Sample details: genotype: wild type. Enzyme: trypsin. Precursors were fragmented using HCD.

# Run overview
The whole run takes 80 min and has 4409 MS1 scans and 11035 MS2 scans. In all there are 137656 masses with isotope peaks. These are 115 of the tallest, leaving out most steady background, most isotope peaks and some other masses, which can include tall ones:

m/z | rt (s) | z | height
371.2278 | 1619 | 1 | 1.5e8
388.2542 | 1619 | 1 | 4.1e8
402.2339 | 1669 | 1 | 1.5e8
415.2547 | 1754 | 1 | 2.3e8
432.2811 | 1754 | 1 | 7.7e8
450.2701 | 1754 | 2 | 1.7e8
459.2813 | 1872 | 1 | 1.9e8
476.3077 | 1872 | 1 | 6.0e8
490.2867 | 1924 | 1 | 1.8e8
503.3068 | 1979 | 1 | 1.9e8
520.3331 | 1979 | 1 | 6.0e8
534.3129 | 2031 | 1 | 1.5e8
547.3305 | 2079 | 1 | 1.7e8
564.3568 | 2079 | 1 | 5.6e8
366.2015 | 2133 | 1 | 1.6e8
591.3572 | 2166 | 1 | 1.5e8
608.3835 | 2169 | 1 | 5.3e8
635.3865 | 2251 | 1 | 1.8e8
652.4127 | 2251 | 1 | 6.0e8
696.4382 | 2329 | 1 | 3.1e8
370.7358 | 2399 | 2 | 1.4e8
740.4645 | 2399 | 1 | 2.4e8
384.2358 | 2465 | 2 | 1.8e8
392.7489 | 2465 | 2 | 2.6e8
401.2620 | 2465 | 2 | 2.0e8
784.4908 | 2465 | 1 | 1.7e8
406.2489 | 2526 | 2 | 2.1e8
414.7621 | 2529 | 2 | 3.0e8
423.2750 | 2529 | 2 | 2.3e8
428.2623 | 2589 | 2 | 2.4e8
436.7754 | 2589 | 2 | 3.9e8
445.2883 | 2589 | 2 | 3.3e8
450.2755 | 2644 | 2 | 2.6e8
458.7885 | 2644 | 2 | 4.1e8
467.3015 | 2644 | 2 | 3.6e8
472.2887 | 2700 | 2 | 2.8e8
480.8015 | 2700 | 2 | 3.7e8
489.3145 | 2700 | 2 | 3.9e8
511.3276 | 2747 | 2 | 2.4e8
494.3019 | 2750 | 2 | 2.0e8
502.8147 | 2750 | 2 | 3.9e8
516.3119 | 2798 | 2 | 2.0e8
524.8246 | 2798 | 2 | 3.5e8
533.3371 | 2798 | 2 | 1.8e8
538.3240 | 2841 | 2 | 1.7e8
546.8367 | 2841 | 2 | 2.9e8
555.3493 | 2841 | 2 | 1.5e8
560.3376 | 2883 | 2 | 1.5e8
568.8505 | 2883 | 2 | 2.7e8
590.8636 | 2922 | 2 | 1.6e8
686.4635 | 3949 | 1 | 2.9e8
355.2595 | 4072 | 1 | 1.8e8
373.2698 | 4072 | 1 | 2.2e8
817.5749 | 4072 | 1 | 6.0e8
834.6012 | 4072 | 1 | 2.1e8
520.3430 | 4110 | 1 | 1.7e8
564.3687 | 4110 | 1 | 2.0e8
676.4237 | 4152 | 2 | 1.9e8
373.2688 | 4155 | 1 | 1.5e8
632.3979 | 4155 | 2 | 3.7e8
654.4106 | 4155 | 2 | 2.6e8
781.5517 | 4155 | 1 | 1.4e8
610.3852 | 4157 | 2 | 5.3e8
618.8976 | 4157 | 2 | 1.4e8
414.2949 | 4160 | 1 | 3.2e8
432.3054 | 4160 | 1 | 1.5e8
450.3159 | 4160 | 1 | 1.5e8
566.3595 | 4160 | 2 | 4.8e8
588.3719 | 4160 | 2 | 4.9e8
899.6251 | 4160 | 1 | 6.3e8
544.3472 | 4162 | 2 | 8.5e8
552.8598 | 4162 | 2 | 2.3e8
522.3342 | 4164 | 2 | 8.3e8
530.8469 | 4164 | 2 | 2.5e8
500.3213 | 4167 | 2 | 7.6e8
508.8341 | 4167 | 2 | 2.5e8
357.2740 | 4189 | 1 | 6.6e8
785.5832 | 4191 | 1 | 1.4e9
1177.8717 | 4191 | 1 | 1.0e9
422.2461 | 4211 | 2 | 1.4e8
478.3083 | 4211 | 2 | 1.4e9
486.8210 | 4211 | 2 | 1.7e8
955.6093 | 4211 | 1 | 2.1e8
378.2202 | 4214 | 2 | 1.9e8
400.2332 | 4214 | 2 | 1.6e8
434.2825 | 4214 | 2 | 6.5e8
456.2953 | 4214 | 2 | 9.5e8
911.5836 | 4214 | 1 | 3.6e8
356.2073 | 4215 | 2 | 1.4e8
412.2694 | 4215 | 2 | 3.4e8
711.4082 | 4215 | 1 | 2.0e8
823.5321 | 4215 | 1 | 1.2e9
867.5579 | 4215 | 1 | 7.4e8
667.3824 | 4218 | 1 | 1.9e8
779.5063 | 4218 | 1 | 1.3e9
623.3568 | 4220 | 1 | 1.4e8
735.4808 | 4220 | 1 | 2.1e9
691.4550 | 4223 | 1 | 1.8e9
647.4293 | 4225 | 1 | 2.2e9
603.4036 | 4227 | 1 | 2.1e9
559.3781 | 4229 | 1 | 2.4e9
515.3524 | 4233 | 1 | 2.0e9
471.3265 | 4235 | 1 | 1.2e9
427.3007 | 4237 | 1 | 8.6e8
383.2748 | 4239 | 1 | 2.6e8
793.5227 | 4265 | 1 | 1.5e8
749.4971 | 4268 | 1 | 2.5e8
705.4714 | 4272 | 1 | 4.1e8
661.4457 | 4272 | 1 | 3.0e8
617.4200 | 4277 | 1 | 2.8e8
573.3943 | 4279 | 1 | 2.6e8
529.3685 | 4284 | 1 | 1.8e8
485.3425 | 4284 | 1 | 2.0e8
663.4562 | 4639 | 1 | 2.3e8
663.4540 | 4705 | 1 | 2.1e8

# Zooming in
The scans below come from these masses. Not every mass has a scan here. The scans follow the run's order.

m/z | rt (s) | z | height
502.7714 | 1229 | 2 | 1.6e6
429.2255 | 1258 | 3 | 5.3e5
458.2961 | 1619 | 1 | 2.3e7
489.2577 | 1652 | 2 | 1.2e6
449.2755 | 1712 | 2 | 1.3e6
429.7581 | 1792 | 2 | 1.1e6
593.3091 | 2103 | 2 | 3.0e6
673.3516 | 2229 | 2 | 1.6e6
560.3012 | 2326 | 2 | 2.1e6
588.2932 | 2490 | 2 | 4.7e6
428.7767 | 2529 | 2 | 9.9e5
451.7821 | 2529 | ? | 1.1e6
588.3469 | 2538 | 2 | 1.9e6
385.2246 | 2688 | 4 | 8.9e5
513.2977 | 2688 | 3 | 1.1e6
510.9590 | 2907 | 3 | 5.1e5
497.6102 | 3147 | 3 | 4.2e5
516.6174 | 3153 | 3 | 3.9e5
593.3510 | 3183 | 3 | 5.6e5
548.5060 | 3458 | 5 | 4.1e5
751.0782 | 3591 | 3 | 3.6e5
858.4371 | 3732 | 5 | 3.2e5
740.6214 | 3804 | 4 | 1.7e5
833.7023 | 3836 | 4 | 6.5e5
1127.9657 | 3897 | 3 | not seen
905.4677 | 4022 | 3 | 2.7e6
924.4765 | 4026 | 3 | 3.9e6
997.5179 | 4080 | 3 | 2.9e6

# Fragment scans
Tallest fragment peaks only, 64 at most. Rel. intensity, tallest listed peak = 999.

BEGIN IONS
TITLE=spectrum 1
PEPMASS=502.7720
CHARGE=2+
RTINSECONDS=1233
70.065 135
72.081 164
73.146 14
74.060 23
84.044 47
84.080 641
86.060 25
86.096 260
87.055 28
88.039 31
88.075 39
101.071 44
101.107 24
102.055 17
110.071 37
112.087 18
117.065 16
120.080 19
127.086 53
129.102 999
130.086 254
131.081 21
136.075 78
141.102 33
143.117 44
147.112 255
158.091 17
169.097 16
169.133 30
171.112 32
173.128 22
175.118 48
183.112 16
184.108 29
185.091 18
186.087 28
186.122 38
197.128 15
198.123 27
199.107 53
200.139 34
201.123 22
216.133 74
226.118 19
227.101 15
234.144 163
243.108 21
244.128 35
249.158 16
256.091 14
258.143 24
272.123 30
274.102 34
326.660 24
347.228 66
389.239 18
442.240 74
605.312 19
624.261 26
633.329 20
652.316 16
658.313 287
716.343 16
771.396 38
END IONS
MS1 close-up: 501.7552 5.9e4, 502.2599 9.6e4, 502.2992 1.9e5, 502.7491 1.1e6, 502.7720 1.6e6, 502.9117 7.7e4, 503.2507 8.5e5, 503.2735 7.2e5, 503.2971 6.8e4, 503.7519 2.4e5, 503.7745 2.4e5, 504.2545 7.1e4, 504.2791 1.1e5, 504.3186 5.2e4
Assignments:
y1 147.112
y2 234.144
y3 347.228
b3 442.240
b5 658.313
b6 771.396
y1-H2O 129.102
y1-NH3 130.086
y2-H2O 216.133
T immonium 74.060
K-NH3 immonium 84.080
L/I immonium 86.096
D immonium 88.039
K immonium 101.107
R-NH3 immonium 112.087
Peptide call: (cam)-RIDTDLSK, probability 0.50 or other, probability 0.50

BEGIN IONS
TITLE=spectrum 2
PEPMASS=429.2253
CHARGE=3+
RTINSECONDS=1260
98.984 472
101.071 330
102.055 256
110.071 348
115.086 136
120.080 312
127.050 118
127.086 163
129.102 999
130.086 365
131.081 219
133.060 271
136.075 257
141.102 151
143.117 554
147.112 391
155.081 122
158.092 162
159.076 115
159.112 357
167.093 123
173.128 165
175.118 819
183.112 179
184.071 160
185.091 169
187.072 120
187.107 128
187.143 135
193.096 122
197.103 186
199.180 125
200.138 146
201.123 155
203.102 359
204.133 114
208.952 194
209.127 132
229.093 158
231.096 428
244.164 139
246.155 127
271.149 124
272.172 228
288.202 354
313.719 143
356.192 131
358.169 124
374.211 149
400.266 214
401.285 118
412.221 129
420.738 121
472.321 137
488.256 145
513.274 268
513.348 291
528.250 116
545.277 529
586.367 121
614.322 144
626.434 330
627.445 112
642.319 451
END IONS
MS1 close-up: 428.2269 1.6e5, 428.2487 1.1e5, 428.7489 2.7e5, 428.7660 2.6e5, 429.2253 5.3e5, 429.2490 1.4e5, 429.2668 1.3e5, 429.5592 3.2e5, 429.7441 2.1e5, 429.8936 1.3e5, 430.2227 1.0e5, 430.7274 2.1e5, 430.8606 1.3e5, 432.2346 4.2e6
Assignments:
y1 175.118
y2 246.155
y3 374.211
y4 488.256
y5 545.277
b2 271.149
b4 513.274
b5 642.319
y1-NH3 158.092
y5-NH3 528.250
a5 614.322
Q immonium 101.071
E immonium 102.055
Peptide call: (cam)-GRLEEVGNQAR, probability 0.40 or GRLE(cam)EVGNQAR, probability 0.10 or other, probability 0.50
The doubt is over which residue is modified.

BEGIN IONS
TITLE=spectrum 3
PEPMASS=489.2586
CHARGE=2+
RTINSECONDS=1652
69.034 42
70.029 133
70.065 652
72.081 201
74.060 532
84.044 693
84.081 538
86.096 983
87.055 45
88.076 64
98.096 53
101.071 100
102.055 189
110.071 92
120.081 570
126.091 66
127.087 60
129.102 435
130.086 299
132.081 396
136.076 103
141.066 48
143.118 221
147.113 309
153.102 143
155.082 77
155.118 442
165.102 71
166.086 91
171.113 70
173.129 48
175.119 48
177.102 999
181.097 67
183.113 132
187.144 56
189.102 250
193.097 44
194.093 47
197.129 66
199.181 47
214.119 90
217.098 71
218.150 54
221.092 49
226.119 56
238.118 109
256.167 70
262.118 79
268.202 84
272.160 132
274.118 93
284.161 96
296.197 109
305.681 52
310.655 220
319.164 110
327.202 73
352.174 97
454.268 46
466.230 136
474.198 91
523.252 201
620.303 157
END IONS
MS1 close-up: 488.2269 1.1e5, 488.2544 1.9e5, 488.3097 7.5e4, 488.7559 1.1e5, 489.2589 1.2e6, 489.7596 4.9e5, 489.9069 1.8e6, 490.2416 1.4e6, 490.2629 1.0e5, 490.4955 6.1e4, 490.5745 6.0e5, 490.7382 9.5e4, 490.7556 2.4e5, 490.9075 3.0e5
Assignments: none made
Peptide call: unassigned

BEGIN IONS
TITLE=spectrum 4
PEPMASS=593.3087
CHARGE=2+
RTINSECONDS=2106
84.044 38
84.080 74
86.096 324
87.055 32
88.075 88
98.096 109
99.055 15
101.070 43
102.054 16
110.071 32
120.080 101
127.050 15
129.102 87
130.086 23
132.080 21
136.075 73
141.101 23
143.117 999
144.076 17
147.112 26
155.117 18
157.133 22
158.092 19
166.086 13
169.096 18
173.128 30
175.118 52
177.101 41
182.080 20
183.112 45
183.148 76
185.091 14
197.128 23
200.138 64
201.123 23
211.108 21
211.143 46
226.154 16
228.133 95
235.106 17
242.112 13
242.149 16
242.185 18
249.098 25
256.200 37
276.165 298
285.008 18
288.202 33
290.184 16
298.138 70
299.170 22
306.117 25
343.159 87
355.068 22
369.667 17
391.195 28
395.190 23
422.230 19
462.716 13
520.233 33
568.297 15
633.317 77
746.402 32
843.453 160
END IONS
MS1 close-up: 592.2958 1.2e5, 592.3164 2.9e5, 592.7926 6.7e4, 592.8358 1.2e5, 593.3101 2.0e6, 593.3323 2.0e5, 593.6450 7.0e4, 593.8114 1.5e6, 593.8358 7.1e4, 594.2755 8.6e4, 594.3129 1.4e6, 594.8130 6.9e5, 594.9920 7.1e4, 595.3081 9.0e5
Assignments:
y1 175.118
y2 276.165
y3 391.195
y4 520.233
y5 633.317
y6 746.402
y7 843.453
y7++ 422.230
b2 228.133
b3 343.159
y1-NH3 158.092
a1 143.117
a2 200.138
int(PL-CO) 183.148
int(PL) 211.143
int(PLLED) 568.297
E-H2O immonium 84.044
L/I immonium 86.096
E immonium 102.054
Peptide call: (cam)-LGDPLLEDTR, probability 0.55 or (cam)-IGDPLLEDTR, probability 0.20 or other, probability 0.25
I/L variants: identical fragment masses.

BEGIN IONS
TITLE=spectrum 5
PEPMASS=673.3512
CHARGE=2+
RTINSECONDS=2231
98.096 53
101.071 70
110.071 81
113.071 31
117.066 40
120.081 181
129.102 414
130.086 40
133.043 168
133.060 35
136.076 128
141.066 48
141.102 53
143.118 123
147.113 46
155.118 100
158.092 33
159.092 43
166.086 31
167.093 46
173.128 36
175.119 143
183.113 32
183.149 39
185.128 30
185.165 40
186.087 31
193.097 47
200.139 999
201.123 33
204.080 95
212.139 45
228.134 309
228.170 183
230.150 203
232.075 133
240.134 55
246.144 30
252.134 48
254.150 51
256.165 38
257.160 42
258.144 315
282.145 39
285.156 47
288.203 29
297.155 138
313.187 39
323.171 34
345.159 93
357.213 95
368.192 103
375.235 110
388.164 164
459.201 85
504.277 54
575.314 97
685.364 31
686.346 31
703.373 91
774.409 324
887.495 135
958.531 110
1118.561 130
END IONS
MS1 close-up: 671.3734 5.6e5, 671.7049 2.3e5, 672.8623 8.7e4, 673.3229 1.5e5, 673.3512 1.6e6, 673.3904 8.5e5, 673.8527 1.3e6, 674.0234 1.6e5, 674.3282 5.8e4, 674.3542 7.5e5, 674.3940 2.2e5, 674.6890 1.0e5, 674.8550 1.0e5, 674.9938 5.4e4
Assignments:
y1 175.119
y2 288.203
y3 375.235
y4 504.277
y5 575.314
y6 703.373
y7 774.409
y8 887.495
y9 958.531
y10 1118.561
b2 228.134
b3 388.164
b4 459.201
y1-NH3 158.092
y6-H2O 685.364
y6-NH3 686.346
a2 200.139
int(SL-CO) 173.128
int(SL-H2O) 183.113
int(AI) 185.128
int(SL) 201.123
int(C(cam)A-CO) 204.080
int(C(cam)A) 232.075
int(AIA) 256.165
int(IAQ) 313.187
int(LC(cam)A) 345.159
Q immonium 101.071
C(cam) immonium 133.043
Peptide call: (cam)-GLC(cam)AIAQAESLR, probability 0.70 or other, probability 0.30

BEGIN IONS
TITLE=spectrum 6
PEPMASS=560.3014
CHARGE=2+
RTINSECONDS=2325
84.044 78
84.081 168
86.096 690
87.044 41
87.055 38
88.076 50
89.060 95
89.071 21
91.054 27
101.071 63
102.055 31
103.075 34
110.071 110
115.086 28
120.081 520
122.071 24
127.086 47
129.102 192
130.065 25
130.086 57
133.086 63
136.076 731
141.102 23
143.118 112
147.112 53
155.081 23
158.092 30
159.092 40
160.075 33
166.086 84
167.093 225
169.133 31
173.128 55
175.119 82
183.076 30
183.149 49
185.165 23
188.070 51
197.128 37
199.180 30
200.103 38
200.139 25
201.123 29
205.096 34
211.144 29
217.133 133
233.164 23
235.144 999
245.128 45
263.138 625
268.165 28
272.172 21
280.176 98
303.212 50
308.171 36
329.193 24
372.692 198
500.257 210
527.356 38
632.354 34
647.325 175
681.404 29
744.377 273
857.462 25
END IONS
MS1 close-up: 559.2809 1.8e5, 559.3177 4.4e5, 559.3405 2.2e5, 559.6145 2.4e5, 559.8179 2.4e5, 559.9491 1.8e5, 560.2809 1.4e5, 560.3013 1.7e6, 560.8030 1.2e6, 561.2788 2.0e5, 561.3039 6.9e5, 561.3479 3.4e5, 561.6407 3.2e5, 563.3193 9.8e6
Assignments:
y1 175.119
y2 272.172
y3 329.193
y5 500.257
y6 647.325
y7 744.377
y7++ 372.692
y8 857.462
b2 263.138
y1-NH3 158.092
b2-H2O 245.128
a2 235.144
int(GP-CO) 127.086
int(GP) 155.081
int(LP-CO) 183.149
int(FG) 205.096
int(LP) 211.144
L/I immonium 86.096
N immonium 87.055
F immonium 120.081
Y immonium 136.076
Peptide call: VYLPFGNGPR, probability 0.99

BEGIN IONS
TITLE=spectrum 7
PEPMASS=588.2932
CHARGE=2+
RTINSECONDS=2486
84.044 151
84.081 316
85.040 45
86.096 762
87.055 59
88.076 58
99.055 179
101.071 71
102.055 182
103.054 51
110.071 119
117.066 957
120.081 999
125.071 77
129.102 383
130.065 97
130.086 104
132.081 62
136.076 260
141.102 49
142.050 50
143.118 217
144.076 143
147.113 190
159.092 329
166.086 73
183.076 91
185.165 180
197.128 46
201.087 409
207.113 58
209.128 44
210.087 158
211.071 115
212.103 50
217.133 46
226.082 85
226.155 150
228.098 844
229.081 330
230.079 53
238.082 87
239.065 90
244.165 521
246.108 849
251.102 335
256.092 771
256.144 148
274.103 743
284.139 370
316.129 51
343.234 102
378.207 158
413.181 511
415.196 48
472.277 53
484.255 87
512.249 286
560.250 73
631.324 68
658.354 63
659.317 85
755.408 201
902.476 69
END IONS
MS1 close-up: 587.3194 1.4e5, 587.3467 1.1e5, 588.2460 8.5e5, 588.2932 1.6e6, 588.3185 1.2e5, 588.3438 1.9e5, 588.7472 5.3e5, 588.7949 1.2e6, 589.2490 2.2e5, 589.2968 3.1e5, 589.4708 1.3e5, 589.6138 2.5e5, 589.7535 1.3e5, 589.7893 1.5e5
Assignments:
y1 147.113
y2 244.165
y3 343.234
y4 472.277
y5 658.354
y6 755.408
y6++ 378.207
y7 902.476
b2 274.103
y1-H2O 129.102
y1-NH3 130.086
y2-H2O 226.155
b2-H2O 256.092
a1 117.066
a2 246.108
int(VP) 197.128
int(PW-CO) 256.144
int(PW) 284.139
int(WE) 316.129
int(PWE) 413.181
int(WEV) 415.196
int(PWEV) 512.249
int(EFPW) 560.250
E-H2O immonium 84.044
K-NH3 immonium 84.081
E immonium 102.055
F immonium 120.081
W immonium 159.092
Peptide call: (cam)-SEFPWEVPK, probability 0.70 or other, probability 0.30

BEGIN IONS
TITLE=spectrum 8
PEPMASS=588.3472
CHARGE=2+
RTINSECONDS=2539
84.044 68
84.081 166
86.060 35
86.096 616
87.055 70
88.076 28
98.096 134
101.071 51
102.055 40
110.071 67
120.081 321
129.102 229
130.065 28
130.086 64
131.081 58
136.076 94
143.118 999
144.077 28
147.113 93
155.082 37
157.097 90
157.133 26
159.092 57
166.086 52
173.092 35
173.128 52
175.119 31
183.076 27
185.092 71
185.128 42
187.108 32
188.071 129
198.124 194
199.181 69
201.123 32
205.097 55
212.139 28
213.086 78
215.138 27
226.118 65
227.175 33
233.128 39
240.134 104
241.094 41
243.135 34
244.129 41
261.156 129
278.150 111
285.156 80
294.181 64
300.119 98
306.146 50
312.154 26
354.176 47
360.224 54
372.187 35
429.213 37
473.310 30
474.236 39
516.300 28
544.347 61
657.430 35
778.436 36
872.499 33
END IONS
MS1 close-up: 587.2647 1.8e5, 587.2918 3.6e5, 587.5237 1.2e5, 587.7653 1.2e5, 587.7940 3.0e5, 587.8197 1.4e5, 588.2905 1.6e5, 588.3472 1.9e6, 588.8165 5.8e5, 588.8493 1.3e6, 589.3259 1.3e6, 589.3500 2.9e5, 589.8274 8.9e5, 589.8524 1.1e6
Assignments:
y1 147.113
y2 261.156
y3 360.224
y4 473.310
y5 544.347
y6 657.430
b2 285.156
b3 372.187
y1-H2O 129.102
y1-NH3 130.086
y2-NH3 244.129
b3-H2O 354.176
a1 143.118
int(IA-CO) 157.133
int(IA) 185.128
K-NH3 immonium 84.081
L/I immonium 86.096
N immonium 87.055
F immonium 120.081
Peptide call: (cam)-LNSFIALVNK, probability 0.75 or other, probability 0.25

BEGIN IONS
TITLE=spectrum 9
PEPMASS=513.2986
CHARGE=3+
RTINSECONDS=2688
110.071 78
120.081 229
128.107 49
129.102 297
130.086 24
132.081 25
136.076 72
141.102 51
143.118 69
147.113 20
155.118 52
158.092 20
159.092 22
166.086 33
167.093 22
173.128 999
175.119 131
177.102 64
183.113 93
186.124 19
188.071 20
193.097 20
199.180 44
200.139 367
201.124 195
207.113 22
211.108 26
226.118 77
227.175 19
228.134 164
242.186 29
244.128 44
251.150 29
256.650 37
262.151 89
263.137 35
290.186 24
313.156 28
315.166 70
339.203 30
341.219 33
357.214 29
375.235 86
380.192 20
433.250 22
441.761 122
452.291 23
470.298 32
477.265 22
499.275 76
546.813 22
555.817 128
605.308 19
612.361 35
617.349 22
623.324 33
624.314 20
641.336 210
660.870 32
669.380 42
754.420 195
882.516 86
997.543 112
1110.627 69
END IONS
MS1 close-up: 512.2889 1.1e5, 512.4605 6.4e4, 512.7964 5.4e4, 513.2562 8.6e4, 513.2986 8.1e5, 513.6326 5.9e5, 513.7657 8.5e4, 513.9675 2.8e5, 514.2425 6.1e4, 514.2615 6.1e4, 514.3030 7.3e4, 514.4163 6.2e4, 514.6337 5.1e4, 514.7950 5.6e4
Assignments:
y1 175.119
y2 262.151
y3 375.235
y4++ 256.650
y5 641.336
y6 754.420
y7 882.516
y7++ 441.761
y8 997.543
y8++ 499.275
y9 1110.627
y9++ 555.817
y10++ 612.361
y11++ 669.380
b2 201.124
b3 315.166
y1-NH3 158.092
y5-H2O 623.324
y5-NH3 624.314
y7-NH3++ 433.250
y9-H2O++ 546.813
y11-NH3++ 660.870
b2-H2O 183.113
a2 173.128
int(IL-CO) 199.180
int(LN-CO) 200.139
int(IL) 227.175
int(LN) 228.134
int(KL) 242.186
int(DK) 244.128
int(HL) 251.150
int(LNI) 341.219
int(LDK) 357.214
int(LEH) 380.192
int(ILDK) 470.298
H immonium 110.071
Peptide call: SLNILDKLEHLSR, probability 0.99

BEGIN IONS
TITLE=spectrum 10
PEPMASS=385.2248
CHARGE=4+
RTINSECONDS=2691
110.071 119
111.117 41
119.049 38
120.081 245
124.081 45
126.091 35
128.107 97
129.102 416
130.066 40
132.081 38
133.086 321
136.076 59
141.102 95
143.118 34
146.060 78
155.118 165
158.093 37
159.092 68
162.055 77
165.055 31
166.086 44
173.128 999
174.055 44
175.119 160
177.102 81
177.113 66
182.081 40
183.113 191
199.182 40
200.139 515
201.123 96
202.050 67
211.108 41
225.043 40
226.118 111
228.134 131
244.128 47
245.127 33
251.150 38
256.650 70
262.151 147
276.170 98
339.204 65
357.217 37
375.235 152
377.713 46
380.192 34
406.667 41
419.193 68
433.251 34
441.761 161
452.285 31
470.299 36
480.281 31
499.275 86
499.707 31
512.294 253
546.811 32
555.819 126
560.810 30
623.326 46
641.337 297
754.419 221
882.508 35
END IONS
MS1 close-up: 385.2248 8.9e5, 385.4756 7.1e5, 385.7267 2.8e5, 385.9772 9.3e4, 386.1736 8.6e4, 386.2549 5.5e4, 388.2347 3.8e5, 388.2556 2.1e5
Same neutral mass as scan 9, in a different charge state and at about the same time. The peaks in common include scan 9's y3, y4++, y5, y6, y7, y7++, y8++ and y9++.
Assignments:
y1 175.119
y2 262.151
y3 375.235
y4 512.294
y4++ 256.650
y5 641.337
y6 754.419
y6++ 377.713
y7 882.508
y7++ 441.761
y8++ 499.275
y9++ 555.819
b2 201.123
y1-NH3 158.093
y2-NH3 245.127
y5-H2O 623.326
y7-NH3++ 433.251
y9-H2O++ 546.811
b2-H2O 183.113
a2 173.128
int(LN-CO) 200.139
int(LN) 228.134
int(DK) 244.128
int(HL) 251.150
int(LEH) 380.192
int(ILDK) 470.299
H immonium 110.071
Peptide call: SLNILDKLEHLSR, probability 0.99

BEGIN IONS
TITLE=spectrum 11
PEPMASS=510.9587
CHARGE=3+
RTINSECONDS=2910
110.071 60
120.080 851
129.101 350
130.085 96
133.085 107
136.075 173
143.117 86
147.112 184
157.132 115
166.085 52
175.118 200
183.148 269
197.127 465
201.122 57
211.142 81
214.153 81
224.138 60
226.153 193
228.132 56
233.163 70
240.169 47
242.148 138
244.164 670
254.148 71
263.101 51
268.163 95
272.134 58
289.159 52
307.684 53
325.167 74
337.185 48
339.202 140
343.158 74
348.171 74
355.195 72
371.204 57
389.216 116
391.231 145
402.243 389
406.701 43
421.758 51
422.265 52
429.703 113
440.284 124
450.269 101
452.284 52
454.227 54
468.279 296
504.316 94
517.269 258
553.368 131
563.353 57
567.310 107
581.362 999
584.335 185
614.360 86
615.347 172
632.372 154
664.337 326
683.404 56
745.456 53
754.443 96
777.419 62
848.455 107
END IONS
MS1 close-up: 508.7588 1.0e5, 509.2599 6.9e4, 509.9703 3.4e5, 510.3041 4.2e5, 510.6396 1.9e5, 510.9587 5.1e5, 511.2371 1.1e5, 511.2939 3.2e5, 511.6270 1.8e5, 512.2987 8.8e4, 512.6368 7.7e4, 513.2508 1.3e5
Assignments:
y1 175.118
y6 664.337
y7 777.419
y7++ 389.216
b8 754.443
a2 143.117
Peptide call: GLVASKPTLATMSVR, probability 0.50 or EIPVISASTQIMLK selected as M+1, probability 0.20 or other, probability 0.30
More than one peptide fits the precursor and some of the fragments.

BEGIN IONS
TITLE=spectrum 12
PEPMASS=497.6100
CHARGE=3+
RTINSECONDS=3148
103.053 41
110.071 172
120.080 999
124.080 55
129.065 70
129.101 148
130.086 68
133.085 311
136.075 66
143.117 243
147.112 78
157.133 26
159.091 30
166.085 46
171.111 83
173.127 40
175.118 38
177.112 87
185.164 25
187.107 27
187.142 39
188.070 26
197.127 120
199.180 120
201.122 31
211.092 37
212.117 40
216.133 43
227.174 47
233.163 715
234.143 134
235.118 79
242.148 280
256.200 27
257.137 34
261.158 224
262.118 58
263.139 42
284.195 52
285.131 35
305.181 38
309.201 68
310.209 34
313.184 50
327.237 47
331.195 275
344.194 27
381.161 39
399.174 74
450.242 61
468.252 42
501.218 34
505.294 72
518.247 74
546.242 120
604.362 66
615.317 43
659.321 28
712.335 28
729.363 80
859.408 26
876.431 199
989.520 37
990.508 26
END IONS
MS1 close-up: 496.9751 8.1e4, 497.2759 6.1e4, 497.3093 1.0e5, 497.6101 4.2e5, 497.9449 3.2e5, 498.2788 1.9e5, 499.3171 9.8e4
Assignments:
y1 147.112
y2 234.143
y3 331.195
y4 468.252
y5 615.317
y6 729.363
y7 876.431
y8 989.520
b2 129.065
b3 242.148
y1-H2O 129.101
y1-NH3 130.086
y2-H2O 216.133
y3-H2O 313.184
y4-H2O 450.242
y6-NH3 712.335
y7-NH3 859.408
int(GL-CO) 143.117
int(GL) 171.111
int(LL-CO) 199.180
int(LL) 227.174
int(LF-CO) 233.163
int(HP) 235.118
int(FH-CO) 257.137
int(LF) 261.158
int(FN) 262.118
int(GLL) 284.195
int(FH) 285.131
int(NFH) 399.174
int(FNFH) 546.242
H immonium 110.071
F immonium 120.080
Peptide call: AGLLFIFNFHPSK, probability 0.99

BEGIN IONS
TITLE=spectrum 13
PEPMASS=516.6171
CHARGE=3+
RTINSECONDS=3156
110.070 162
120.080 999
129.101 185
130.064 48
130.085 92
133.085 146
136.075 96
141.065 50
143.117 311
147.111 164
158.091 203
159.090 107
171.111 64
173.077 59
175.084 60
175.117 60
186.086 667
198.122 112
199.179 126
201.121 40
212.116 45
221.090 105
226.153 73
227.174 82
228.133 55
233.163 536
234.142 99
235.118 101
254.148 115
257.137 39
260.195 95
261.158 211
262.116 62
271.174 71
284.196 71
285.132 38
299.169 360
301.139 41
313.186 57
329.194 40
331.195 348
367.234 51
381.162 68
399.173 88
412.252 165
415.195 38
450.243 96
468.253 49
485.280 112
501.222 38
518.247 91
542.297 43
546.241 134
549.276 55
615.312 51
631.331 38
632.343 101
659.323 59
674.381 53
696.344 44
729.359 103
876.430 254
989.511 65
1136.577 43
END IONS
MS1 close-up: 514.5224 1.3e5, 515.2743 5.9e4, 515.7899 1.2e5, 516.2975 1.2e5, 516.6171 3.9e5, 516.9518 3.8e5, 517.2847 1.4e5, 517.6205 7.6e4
Against scan 12, this peptide measures about 57.02 Da heavier. The peaks in common include that scan's y1, y2, y3, y4, y6, y7 and y8. Shifted by that mass: scan 12's b2 to 186.086, b3 to 299.169.
Assignments:
y1 147.111
y2 234.142
y3 331.195
y4 468.253
y6 729.359
y7 876.430
y8 989.511
y9 1136.577
b2 186.086
b3 299.169
b4 412.252
y1-H2O 129.101
y1-NH3 130.085
y3-H2O 313.186
y4-H2O 450.243
a2 158.091
a3 271.174
int(GL-CO) 143.117
int(GL) 171.111
int(LL-CO) 199.179
int(LL) 227.174
int(LF-CO) 233.163
int(HP) 235.118
int(FH-CO) 257.137
int(LF) 261.158
int(FN) 262.116
int(GLL) 284.196
int(FH) 285.132
int(NFH) 399.173
int(FNFH) 546.241
H immonium 110.070
F immonium 120.080
Peptide call: (cam)-AGLLFIFNFHPSK, probability 0.70 or other, probability 0.30

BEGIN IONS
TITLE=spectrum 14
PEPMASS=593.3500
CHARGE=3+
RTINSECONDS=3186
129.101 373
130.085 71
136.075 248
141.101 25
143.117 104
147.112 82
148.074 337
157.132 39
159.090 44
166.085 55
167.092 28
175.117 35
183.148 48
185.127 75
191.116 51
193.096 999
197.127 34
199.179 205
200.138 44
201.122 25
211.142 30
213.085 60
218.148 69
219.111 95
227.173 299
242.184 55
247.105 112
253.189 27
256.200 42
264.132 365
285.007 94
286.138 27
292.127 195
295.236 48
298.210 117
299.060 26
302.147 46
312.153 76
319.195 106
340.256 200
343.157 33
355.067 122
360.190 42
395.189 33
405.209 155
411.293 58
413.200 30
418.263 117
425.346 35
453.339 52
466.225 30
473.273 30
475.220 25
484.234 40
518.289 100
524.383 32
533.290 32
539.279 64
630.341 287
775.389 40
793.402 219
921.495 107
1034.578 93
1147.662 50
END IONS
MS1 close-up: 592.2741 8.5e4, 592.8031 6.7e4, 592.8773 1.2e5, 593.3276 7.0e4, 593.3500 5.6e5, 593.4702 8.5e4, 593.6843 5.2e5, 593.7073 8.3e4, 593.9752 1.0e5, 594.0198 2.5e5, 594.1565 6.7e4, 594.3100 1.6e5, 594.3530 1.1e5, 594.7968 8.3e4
Assignments:
y1 147.112
y2 218.148
y3 319.195
y4 418.263
y5 533.290
y6 630.341
y7 793.402
y8 921.495
y9 1034.578
y10 1147.662
b2 292.127
b3 405.209
b4 518.289
y1-H2O 129.101
y1-NH3 130.085
y2-H2O 200.138
y2-NH3 201.122
y7-H2O 775.389
a1 193.096
a2 264.132
int(AL-CO) 157.132
int(AL) 185.127
int(LL-CO) 199.179
int(PD) 213.085
int(LL) 227.173
int(LK) 242.184
int(ALL) 298.210
int(PDV) 312.153
int(LLL) 340.256
int(ALLL) 411.293
int(PDVT) 413.200
int(LLLL) 453.339
int(PDVTA) 484.234
Y immonium 136.075
Peptide call: (cam)-YALLLLLKYPDVTAK, probability 0.75 or other, probability 0.25

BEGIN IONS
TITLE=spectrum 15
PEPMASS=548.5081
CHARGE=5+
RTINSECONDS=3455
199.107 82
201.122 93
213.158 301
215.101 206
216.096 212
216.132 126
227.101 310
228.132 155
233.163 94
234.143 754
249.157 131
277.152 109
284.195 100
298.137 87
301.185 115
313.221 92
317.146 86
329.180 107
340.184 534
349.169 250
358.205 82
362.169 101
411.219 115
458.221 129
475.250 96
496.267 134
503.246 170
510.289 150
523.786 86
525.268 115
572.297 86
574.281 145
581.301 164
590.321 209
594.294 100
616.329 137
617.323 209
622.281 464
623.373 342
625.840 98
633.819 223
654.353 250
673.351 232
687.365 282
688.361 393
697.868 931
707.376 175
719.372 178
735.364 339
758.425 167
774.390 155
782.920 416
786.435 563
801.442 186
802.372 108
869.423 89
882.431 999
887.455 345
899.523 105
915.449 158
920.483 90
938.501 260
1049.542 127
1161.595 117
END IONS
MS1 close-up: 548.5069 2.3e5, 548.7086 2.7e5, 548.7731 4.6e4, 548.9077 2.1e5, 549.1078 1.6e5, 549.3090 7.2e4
Assignments:
y2 234.143
y3 349.169
y18++ 920.483
b2 213.158
b3 284.195
b5 510.289
b6 623.373
b7 786.435
b8 899.523
y2-H2O 216.132
int(SGA) 216.096
int(AVG) 228.132
int(APE) 298.137
int(ISGA) 329.180
int(PEL) 340.184
int(APEL) 411.219
int(PELY) 503.246
int(PELYI) 616.329
int(PELYIA) 687.365
Peptide call: IVAPELYIAVGISGAIQH(cam)LAGMKDSK, probability 0.25 or IVAPELYIAVGISGAIQHLAGM(cam)KDSK, probability 0.05 or other, probability 0.70
The doubt is over which residue is modified.

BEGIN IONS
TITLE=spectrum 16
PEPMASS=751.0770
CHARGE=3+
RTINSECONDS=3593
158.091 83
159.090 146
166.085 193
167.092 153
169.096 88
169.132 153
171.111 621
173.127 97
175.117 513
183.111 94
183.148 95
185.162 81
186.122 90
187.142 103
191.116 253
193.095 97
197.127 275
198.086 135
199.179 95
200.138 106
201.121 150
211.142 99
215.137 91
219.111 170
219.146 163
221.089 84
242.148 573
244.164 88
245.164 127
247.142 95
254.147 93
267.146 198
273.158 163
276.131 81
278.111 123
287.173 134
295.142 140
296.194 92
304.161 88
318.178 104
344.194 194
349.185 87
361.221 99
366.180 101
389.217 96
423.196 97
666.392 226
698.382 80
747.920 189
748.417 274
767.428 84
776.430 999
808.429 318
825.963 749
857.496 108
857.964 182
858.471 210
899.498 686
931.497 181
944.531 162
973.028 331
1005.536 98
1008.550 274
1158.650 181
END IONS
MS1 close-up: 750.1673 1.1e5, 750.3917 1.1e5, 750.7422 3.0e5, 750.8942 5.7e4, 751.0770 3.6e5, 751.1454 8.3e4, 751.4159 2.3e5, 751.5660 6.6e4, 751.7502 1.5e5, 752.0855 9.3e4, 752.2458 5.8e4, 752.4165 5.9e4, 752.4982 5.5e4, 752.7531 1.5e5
Assignments:
y1 175.117
y12++ 698.382
y14++ 808.429
y15++ 857.964
y16++ 931.497
b2 171.111
b3 242.148
b4 389.217
y1-NH3 158.091
y12-CH4SO++ 666.392
y14-CH4SO++ 776.430
y15-CH4SO++ 825.963
y16-CH4SO++ 899.498
a4 361.221
int(GYG) 278.111
int(FVG) 304.161
int(AFF) 366.180
y15++ isotope 858.471
Peptide call: GLAFFVGYGVTLSM(ox)AYRLLR selected as M+1, probability 0.90

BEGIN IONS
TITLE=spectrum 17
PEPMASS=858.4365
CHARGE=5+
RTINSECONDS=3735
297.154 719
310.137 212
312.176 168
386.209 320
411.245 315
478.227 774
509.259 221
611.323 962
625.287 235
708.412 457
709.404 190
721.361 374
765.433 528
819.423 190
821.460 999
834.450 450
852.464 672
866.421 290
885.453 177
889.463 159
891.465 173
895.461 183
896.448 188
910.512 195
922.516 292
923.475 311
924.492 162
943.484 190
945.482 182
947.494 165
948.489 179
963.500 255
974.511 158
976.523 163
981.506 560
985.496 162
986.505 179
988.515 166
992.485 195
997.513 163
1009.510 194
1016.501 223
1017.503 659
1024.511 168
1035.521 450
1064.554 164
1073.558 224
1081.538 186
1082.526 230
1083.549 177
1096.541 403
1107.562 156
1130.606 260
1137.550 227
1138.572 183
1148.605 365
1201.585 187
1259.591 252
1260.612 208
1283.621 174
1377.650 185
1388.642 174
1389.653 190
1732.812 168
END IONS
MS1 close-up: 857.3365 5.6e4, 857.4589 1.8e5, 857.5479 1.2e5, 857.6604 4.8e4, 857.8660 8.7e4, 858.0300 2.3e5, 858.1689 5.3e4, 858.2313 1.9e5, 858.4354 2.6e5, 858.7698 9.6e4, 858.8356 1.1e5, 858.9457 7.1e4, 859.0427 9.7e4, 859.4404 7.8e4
Assignments:
y2 312.176
y3 411.245
y6 708.412
y7 765.433
y8 852.464
y9 981.506
y10 1096.541
y11 1259.591
y12 1388.642
y15++ 866.421
y18++ 1081.538
y18+++ 721.361
b7 834.450
b8 891.465
y9-H2O 963.500
b10-H2O 1073.558
y12 isotope 1389.653
Peptide call: KYSVWIGGSILASLFTFQQMWISKQEYDESGPSIVHR, probability 0.90

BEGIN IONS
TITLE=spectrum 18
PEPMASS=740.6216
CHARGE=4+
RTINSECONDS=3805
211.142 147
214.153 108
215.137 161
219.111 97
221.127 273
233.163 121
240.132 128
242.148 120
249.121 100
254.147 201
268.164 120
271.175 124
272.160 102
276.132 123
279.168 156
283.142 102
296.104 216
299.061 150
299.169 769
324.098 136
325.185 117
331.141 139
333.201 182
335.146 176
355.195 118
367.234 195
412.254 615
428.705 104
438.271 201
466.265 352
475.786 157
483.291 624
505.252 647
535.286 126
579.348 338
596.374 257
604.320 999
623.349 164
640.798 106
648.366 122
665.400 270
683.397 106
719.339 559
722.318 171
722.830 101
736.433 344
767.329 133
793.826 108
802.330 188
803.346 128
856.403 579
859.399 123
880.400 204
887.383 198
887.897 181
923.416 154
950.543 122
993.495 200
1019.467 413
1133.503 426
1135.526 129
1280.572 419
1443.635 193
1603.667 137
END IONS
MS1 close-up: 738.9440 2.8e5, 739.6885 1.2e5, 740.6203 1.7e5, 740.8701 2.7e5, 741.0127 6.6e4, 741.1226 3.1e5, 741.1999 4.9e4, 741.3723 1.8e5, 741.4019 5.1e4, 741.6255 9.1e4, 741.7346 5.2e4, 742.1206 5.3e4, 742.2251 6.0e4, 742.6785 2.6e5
Assignments:
y2 335.146
y4 505.252
y5 604.320
y6 719.339
y7 856.403
y7++ 428.705
y8 1019.467
y9 1133.503
y10 1280.572
y10++ 640.798
y11 1443.635
y11++ 722.318
y12 1603.667
y12++ 802.330
y14++ 887.383
b3 299.169
b4 412.254
b5 483.291
b6 596.374
b7 683.397
y12-NH3++ 793.826
b7-H2O 665.400
b8-H2O 736.433
b10-H2O 950.543
a3 271.175
int(LT) 215.137
int(FA) 219.111
int(TF-CO) 221.127
int(AGL) 242.148
int(TF) 249.121
int(ALS-H2O) 254.147
int(ALS) 272.160
int(FAG) 276.132
int(C(cam)Y-CO) 296.104
int(C(cam)Y) 324.098
int(GLC(cam)) 331.141
Peptide call: (cam)-AGLLALSALTFAGLC(cam)YFNYHDVGIC(cam)R, probability 0.75 or other, probability 0.25

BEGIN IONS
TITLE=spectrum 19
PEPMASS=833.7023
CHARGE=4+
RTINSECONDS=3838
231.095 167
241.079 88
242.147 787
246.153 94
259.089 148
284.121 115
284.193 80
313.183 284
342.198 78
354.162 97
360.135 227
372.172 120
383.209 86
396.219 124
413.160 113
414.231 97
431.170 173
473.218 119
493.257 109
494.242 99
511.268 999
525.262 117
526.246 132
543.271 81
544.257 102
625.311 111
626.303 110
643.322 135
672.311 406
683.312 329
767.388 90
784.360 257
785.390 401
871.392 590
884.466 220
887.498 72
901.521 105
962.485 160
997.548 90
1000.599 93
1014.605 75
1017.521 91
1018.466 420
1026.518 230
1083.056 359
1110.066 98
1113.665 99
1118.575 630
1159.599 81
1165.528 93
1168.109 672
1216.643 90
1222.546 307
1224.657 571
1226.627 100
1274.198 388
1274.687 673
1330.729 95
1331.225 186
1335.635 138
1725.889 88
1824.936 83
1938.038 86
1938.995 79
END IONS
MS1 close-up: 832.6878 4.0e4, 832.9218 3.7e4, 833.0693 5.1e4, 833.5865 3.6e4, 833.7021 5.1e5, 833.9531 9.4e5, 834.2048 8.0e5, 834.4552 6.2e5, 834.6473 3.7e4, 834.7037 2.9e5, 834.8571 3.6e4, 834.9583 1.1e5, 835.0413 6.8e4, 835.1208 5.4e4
Assignments:
y2 246.153
y3 383.209
y4 511.268
y5 626.303
y6 683.312
y7 784.360
y8 871.392
y9 1018.466
y10 1165.528
y11 1222.546
y12 1335.635
y17++ 962.485
y18++ 1026.518
y19++ 1083.056
y20++ 1118.575
y21++ 1168.109
y22++ 1224.657
y23++ 1274.198
y24++ 1330.729
y24+++ 887.498
b2 242.147
b3 313.183
b4 414.231
b5 543.271
b6 672.311
b7 785.390
b8 884.466
b9 997.548
b23++ 1274.687
y4-H2O 493.257
y4-NH3 494.242
y18-H2O++ 1017.521
y20-NH3++ 1110.066
y21-NH3++ 1159.599
b4-H2O 396.219
b5-H2O 525.262
b7-H2O 767.388
int(TE) 231.095
int(EE-H2O) 241.079
int(EE) 259.089
int(IVA) 284.193
int(EIV) 342.198
int(EEI-H2O) 354.162
int(TEE) 360.135
int(EEI) 372.172
int(ATEE) 431.170
int(TEEI) 473.218
y24++ isotope 1331.225
Peptide call: (cam)-LAATEEIVIVAIQYRLGVLGFFSTGDQHAR, probability 0.70 or other, probability 0.30

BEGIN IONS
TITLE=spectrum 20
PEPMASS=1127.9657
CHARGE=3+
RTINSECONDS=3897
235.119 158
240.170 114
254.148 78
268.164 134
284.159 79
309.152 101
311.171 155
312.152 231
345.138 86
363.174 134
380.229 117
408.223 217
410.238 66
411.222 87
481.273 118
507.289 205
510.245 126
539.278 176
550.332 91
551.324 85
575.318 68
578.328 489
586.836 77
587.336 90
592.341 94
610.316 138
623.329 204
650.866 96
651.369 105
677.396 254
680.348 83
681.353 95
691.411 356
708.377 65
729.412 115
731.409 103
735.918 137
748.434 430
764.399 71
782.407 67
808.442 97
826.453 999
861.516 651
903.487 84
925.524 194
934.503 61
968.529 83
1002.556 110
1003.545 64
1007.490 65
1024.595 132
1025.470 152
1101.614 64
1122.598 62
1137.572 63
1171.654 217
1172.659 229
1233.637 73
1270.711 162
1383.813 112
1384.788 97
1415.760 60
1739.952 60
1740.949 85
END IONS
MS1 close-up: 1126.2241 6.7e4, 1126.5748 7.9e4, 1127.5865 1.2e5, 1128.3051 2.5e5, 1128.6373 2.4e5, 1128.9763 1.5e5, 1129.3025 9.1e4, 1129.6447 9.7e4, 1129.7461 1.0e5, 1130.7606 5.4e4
Assignments:
y5 592.341
y6 729.412
y7 826.453
y8 925.524
y9 1024.595
y10 1171.654
y11 1270.711
y12 1383.813
y16 1739.952
b2 268.164
b5 578.328
b6 677.396
b7 748.434
b8 861.516
b11 1172.659
y5-NH3 575.318
b7-NH3 731.409
a2 240.170
a5 550.332
int(PH) 235.119
int(PPN) 309.152
int(PNV) 311.171
int(PDV) 312.152
int(TGAD) 345.138
int(PHQ) 363.174
int(PPNV) 408.223
int(PNVV) 410.238
int(PDVV) 411.222
int(PNVVA) 481.273
int(PPNVV) 507.289
int(PHQF) 510.245
int(PDVVQ) 539.278
int(PDVVQA) 610.316
int(PHQFI) 623.329
int(PHQFIG) 680.348
y16 isotope 1740.949
Peptide call: (cam)-LPPNVVAIPDVVQAATGADILVFVVPHQFIGK, probability 0.40 or other, probability 0.60

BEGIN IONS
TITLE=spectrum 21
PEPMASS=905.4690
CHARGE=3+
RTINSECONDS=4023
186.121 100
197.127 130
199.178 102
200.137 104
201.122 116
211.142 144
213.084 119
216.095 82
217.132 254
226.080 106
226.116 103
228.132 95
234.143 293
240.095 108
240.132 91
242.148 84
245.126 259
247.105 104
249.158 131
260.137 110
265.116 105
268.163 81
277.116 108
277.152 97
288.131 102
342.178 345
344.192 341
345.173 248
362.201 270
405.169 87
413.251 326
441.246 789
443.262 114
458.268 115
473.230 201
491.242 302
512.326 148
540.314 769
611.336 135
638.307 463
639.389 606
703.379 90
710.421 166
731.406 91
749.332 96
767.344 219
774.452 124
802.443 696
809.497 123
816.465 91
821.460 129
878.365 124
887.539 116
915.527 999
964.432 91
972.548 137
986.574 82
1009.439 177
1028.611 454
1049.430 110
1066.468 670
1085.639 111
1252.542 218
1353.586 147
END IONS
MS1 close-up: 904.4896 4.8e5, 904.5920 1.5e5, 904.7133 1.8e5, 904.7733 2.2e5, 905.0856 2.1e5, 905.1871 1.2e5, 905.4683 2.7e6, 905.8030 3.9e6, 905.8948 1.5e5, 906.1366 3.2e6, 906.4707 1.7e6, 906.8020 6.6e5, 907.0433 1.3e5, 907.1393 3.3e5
Assignments:
y2 234.143
y3 362.201
y4 491.242
y5 638.307
y6 767.344
y8 1009.439
y9 1066.468
y10 1252.542
y11 1353.586
b3 268.163
b7 710.421
b8 809.497
b9 972.548
b10 1085.639
y3-H2O 344.192
y3-NH3 345.173
y4-H2O 473.230
y6-H2O 749.332
y7-NH3 878.365
y9-NH3 1049.430
int(PPF) 342.178
int(PPFV) 441.246
int(PFVV) 443.262
int(PPFVV) 540.314
Peptide call: VAPPFVVVYLIYTWGNQEFEQSK, probability 0.99

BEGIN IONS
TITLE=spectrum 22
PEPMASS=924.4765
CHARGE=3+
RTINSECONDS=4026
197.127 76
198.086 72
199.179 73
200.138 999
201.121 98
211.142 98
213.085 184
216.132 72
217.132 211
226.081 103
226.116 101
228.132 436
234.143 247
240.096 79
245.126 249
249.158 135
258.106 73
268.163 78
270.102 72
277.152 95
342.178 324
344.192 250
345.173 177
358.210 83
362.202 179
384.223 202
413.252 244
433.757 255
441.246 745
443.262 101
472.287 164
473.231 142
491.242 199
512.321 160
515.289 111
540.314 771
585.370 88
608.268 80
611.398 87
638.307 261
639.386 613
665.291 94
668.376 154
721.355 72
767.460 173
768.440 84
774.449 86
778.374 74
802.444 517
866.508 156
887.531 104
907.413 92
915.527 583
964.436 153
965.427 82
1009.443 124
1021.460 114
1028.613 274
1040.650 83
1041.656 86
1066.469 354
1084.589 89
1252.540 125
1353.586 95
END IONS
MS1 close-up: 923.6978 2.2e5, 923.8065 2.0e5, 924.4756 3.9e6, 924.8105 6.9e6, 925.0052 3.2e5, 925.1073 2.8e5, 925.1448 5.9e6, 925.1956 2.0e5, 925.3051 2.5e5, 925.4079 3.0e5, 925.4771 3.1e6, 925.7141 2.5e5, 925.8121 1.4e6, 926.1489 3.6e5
Against scan 21, the neutral mass is about 57.02 Da heavier. Shared peaks include scan 21's y2, y3, y4, y5, y8, y9, y10 and y11. Moved by the same mass: that scan's b8 to 866.508.
Assignments:
y2 234.143
y3 362.202
y4 491.242
y5 638.307
y8 1009.443
y9 1066.469
y10 1252.540
y11 1353.586
b2 228.132
b6 668.376
b8 866.508
y2-H2O 216.132
y3-H2O 344.192
y3-NH3 345.173
y4-H2O 473.231
a2 200.138
int(PPF) 342.178
int(PPFV) 441.246
int(PFVV) 443.262
int(PPFVV) 540.314
Peptide call: (cam)-VAPPFVVVYLIYTWGNQEFEQSK, probability 0.60 or other, probability 0.40

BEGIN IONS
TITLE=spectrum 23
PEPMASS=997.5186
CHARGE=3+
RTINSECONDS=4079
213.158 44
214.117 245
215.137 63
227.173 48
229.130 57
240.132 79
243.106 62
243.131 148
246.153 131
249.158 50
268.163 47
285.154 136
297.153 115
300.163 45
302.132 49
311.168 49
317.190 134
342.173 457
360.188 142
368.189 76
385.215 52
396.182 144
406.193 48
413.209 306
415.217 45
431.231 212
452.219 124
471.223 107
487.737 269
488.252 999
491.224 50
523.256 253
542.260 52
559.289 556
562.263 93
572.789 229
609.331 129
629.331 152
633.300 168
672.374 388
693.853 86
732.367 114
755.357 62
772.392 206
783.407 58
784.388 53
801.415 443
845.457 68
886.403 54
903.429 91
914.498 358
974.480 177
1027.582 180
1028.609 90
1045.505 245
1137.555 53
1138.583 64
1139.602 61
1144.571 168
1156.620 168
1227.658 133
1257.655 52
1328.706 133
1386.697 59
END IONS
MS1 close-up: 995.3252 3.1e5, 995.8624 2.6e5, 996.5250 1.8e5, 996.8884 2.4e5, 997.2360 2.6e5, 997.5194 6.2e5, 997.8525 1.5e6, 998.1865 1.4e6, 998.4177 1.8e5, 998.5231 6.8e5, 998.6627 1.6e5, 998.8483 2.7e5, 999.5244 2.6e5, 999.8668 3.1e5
Assignments:
y2 246.153
y3 317.190
y4 431.231
y5 488.252
y6 559.289
y7 672.374
y8 801.415
y9 914.498
y10 1027.582
y11 1156.620
y12 1227.658
y13 1328.706
b2 214.117
b3 285.154
b4 342.173
b5 413.209
b7 609.331
b8 772.392
b9 903.429
b11 1045.505
b12 1144.571
b13 1257.655
b14 1386.697
y2-NH3 229.130
y3-NH3 300.163
y5-NH3 471.223
y6-NH3 542.260
y8-H2O 783.407
y8-NH3 784.388
y11-NH3 1139.602
a5 385.215
int(VL) 213.158
int(LT) 215.137
int(IL) 227.173
int(AGN) 243.106
int(LE) 243.131
int(APV) 268.163
int(AGAP) 297.153
int(TAE) 302.132
int(PVY) 360.188
int(LEY) 406.193
int(LTAE) 415.217
int(PVYM) 491.224
int(PVYMA) 562.263
int(PVYMAA) 633.300
Peptide call: (cam)-VGAGAPVYMAAVLEYLTAEILELAGNAAR, probability 0.30 or other, probability 0.70

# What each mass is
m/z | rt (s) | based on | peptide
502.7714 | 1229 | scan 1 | (cam)-RIDTDLSK (uncertain)
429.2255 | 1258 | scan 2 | (cam)-GRLEEVGNQAR (only a guess)
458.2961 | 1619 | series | probably a PEG-type polymer or detergent, one of a series 44.026 Da apart in neutral mass
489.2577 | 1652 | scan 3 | unknown
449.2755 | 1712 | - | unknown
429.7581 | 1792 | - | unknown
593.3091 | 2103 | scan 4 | (cam)-LGDPLLEDTR (uncertain)
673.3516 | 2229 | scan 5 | (cam)-GLC(cam)AIAQAESLR (uncertain)
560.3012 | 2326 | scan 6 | VYLPFGNGPR
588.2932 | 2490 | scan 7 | (cam)-SEFPWEVPK (uncertain)
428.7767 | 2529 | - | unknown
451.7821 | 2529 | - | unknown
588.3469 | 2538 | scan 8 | (cam)-LNSFIALVNK (uncertain)
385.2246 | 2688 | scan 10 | SLNILDKLEHLSR
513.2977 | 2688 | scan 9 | SLNILDKLEHLSR
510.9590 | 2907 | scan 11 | GLVASKPTLATMSVR (uncertain)
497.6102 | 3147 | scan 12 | AGLLFIFNFHPSK
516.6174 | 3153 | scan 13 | (cam)-AGLLFIFNFHPSK (uncertain)
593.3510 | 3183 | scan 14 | (cam)-YALLLLLKYPDVTAK (uncertain)
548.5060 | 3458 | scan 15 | IVAPELYIAVGISGAIQH(cam)LAGMKDSK (only a guess)
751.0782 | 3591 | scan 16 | GLAFFVGYGVTLSM(ox)AYRLLR selected as M+1
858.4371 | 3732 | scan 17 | KYSVWIGGSILASLFTFQQMWISKQEYDESGPSIVHR
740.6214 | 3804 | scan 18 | (cam)-AGLLALSALTFAGLC(cam)YFNYHDVGIC(cam)R (uncertain)
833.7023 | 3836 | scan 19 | (cam)-LAATEEIVIVAIQYRLGVLGFFSTGDQHAR (uncertain)
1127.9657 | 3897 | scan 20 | (cam)-LPPNVVAIPDVVQAATGADILVFVVPHQFIGK (only a guess)
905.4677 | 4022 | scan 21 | VAPPFVVVYLIYTWGNQEFEQSK
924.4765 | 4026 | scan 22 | (cam)-VAPPFVVVYLIYTWGNQEFEQSK (uncertain)
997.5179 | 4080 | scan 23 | (cam)-VGAGAPVYMAAVLEYLTAEILELAGNAAR (only a guess)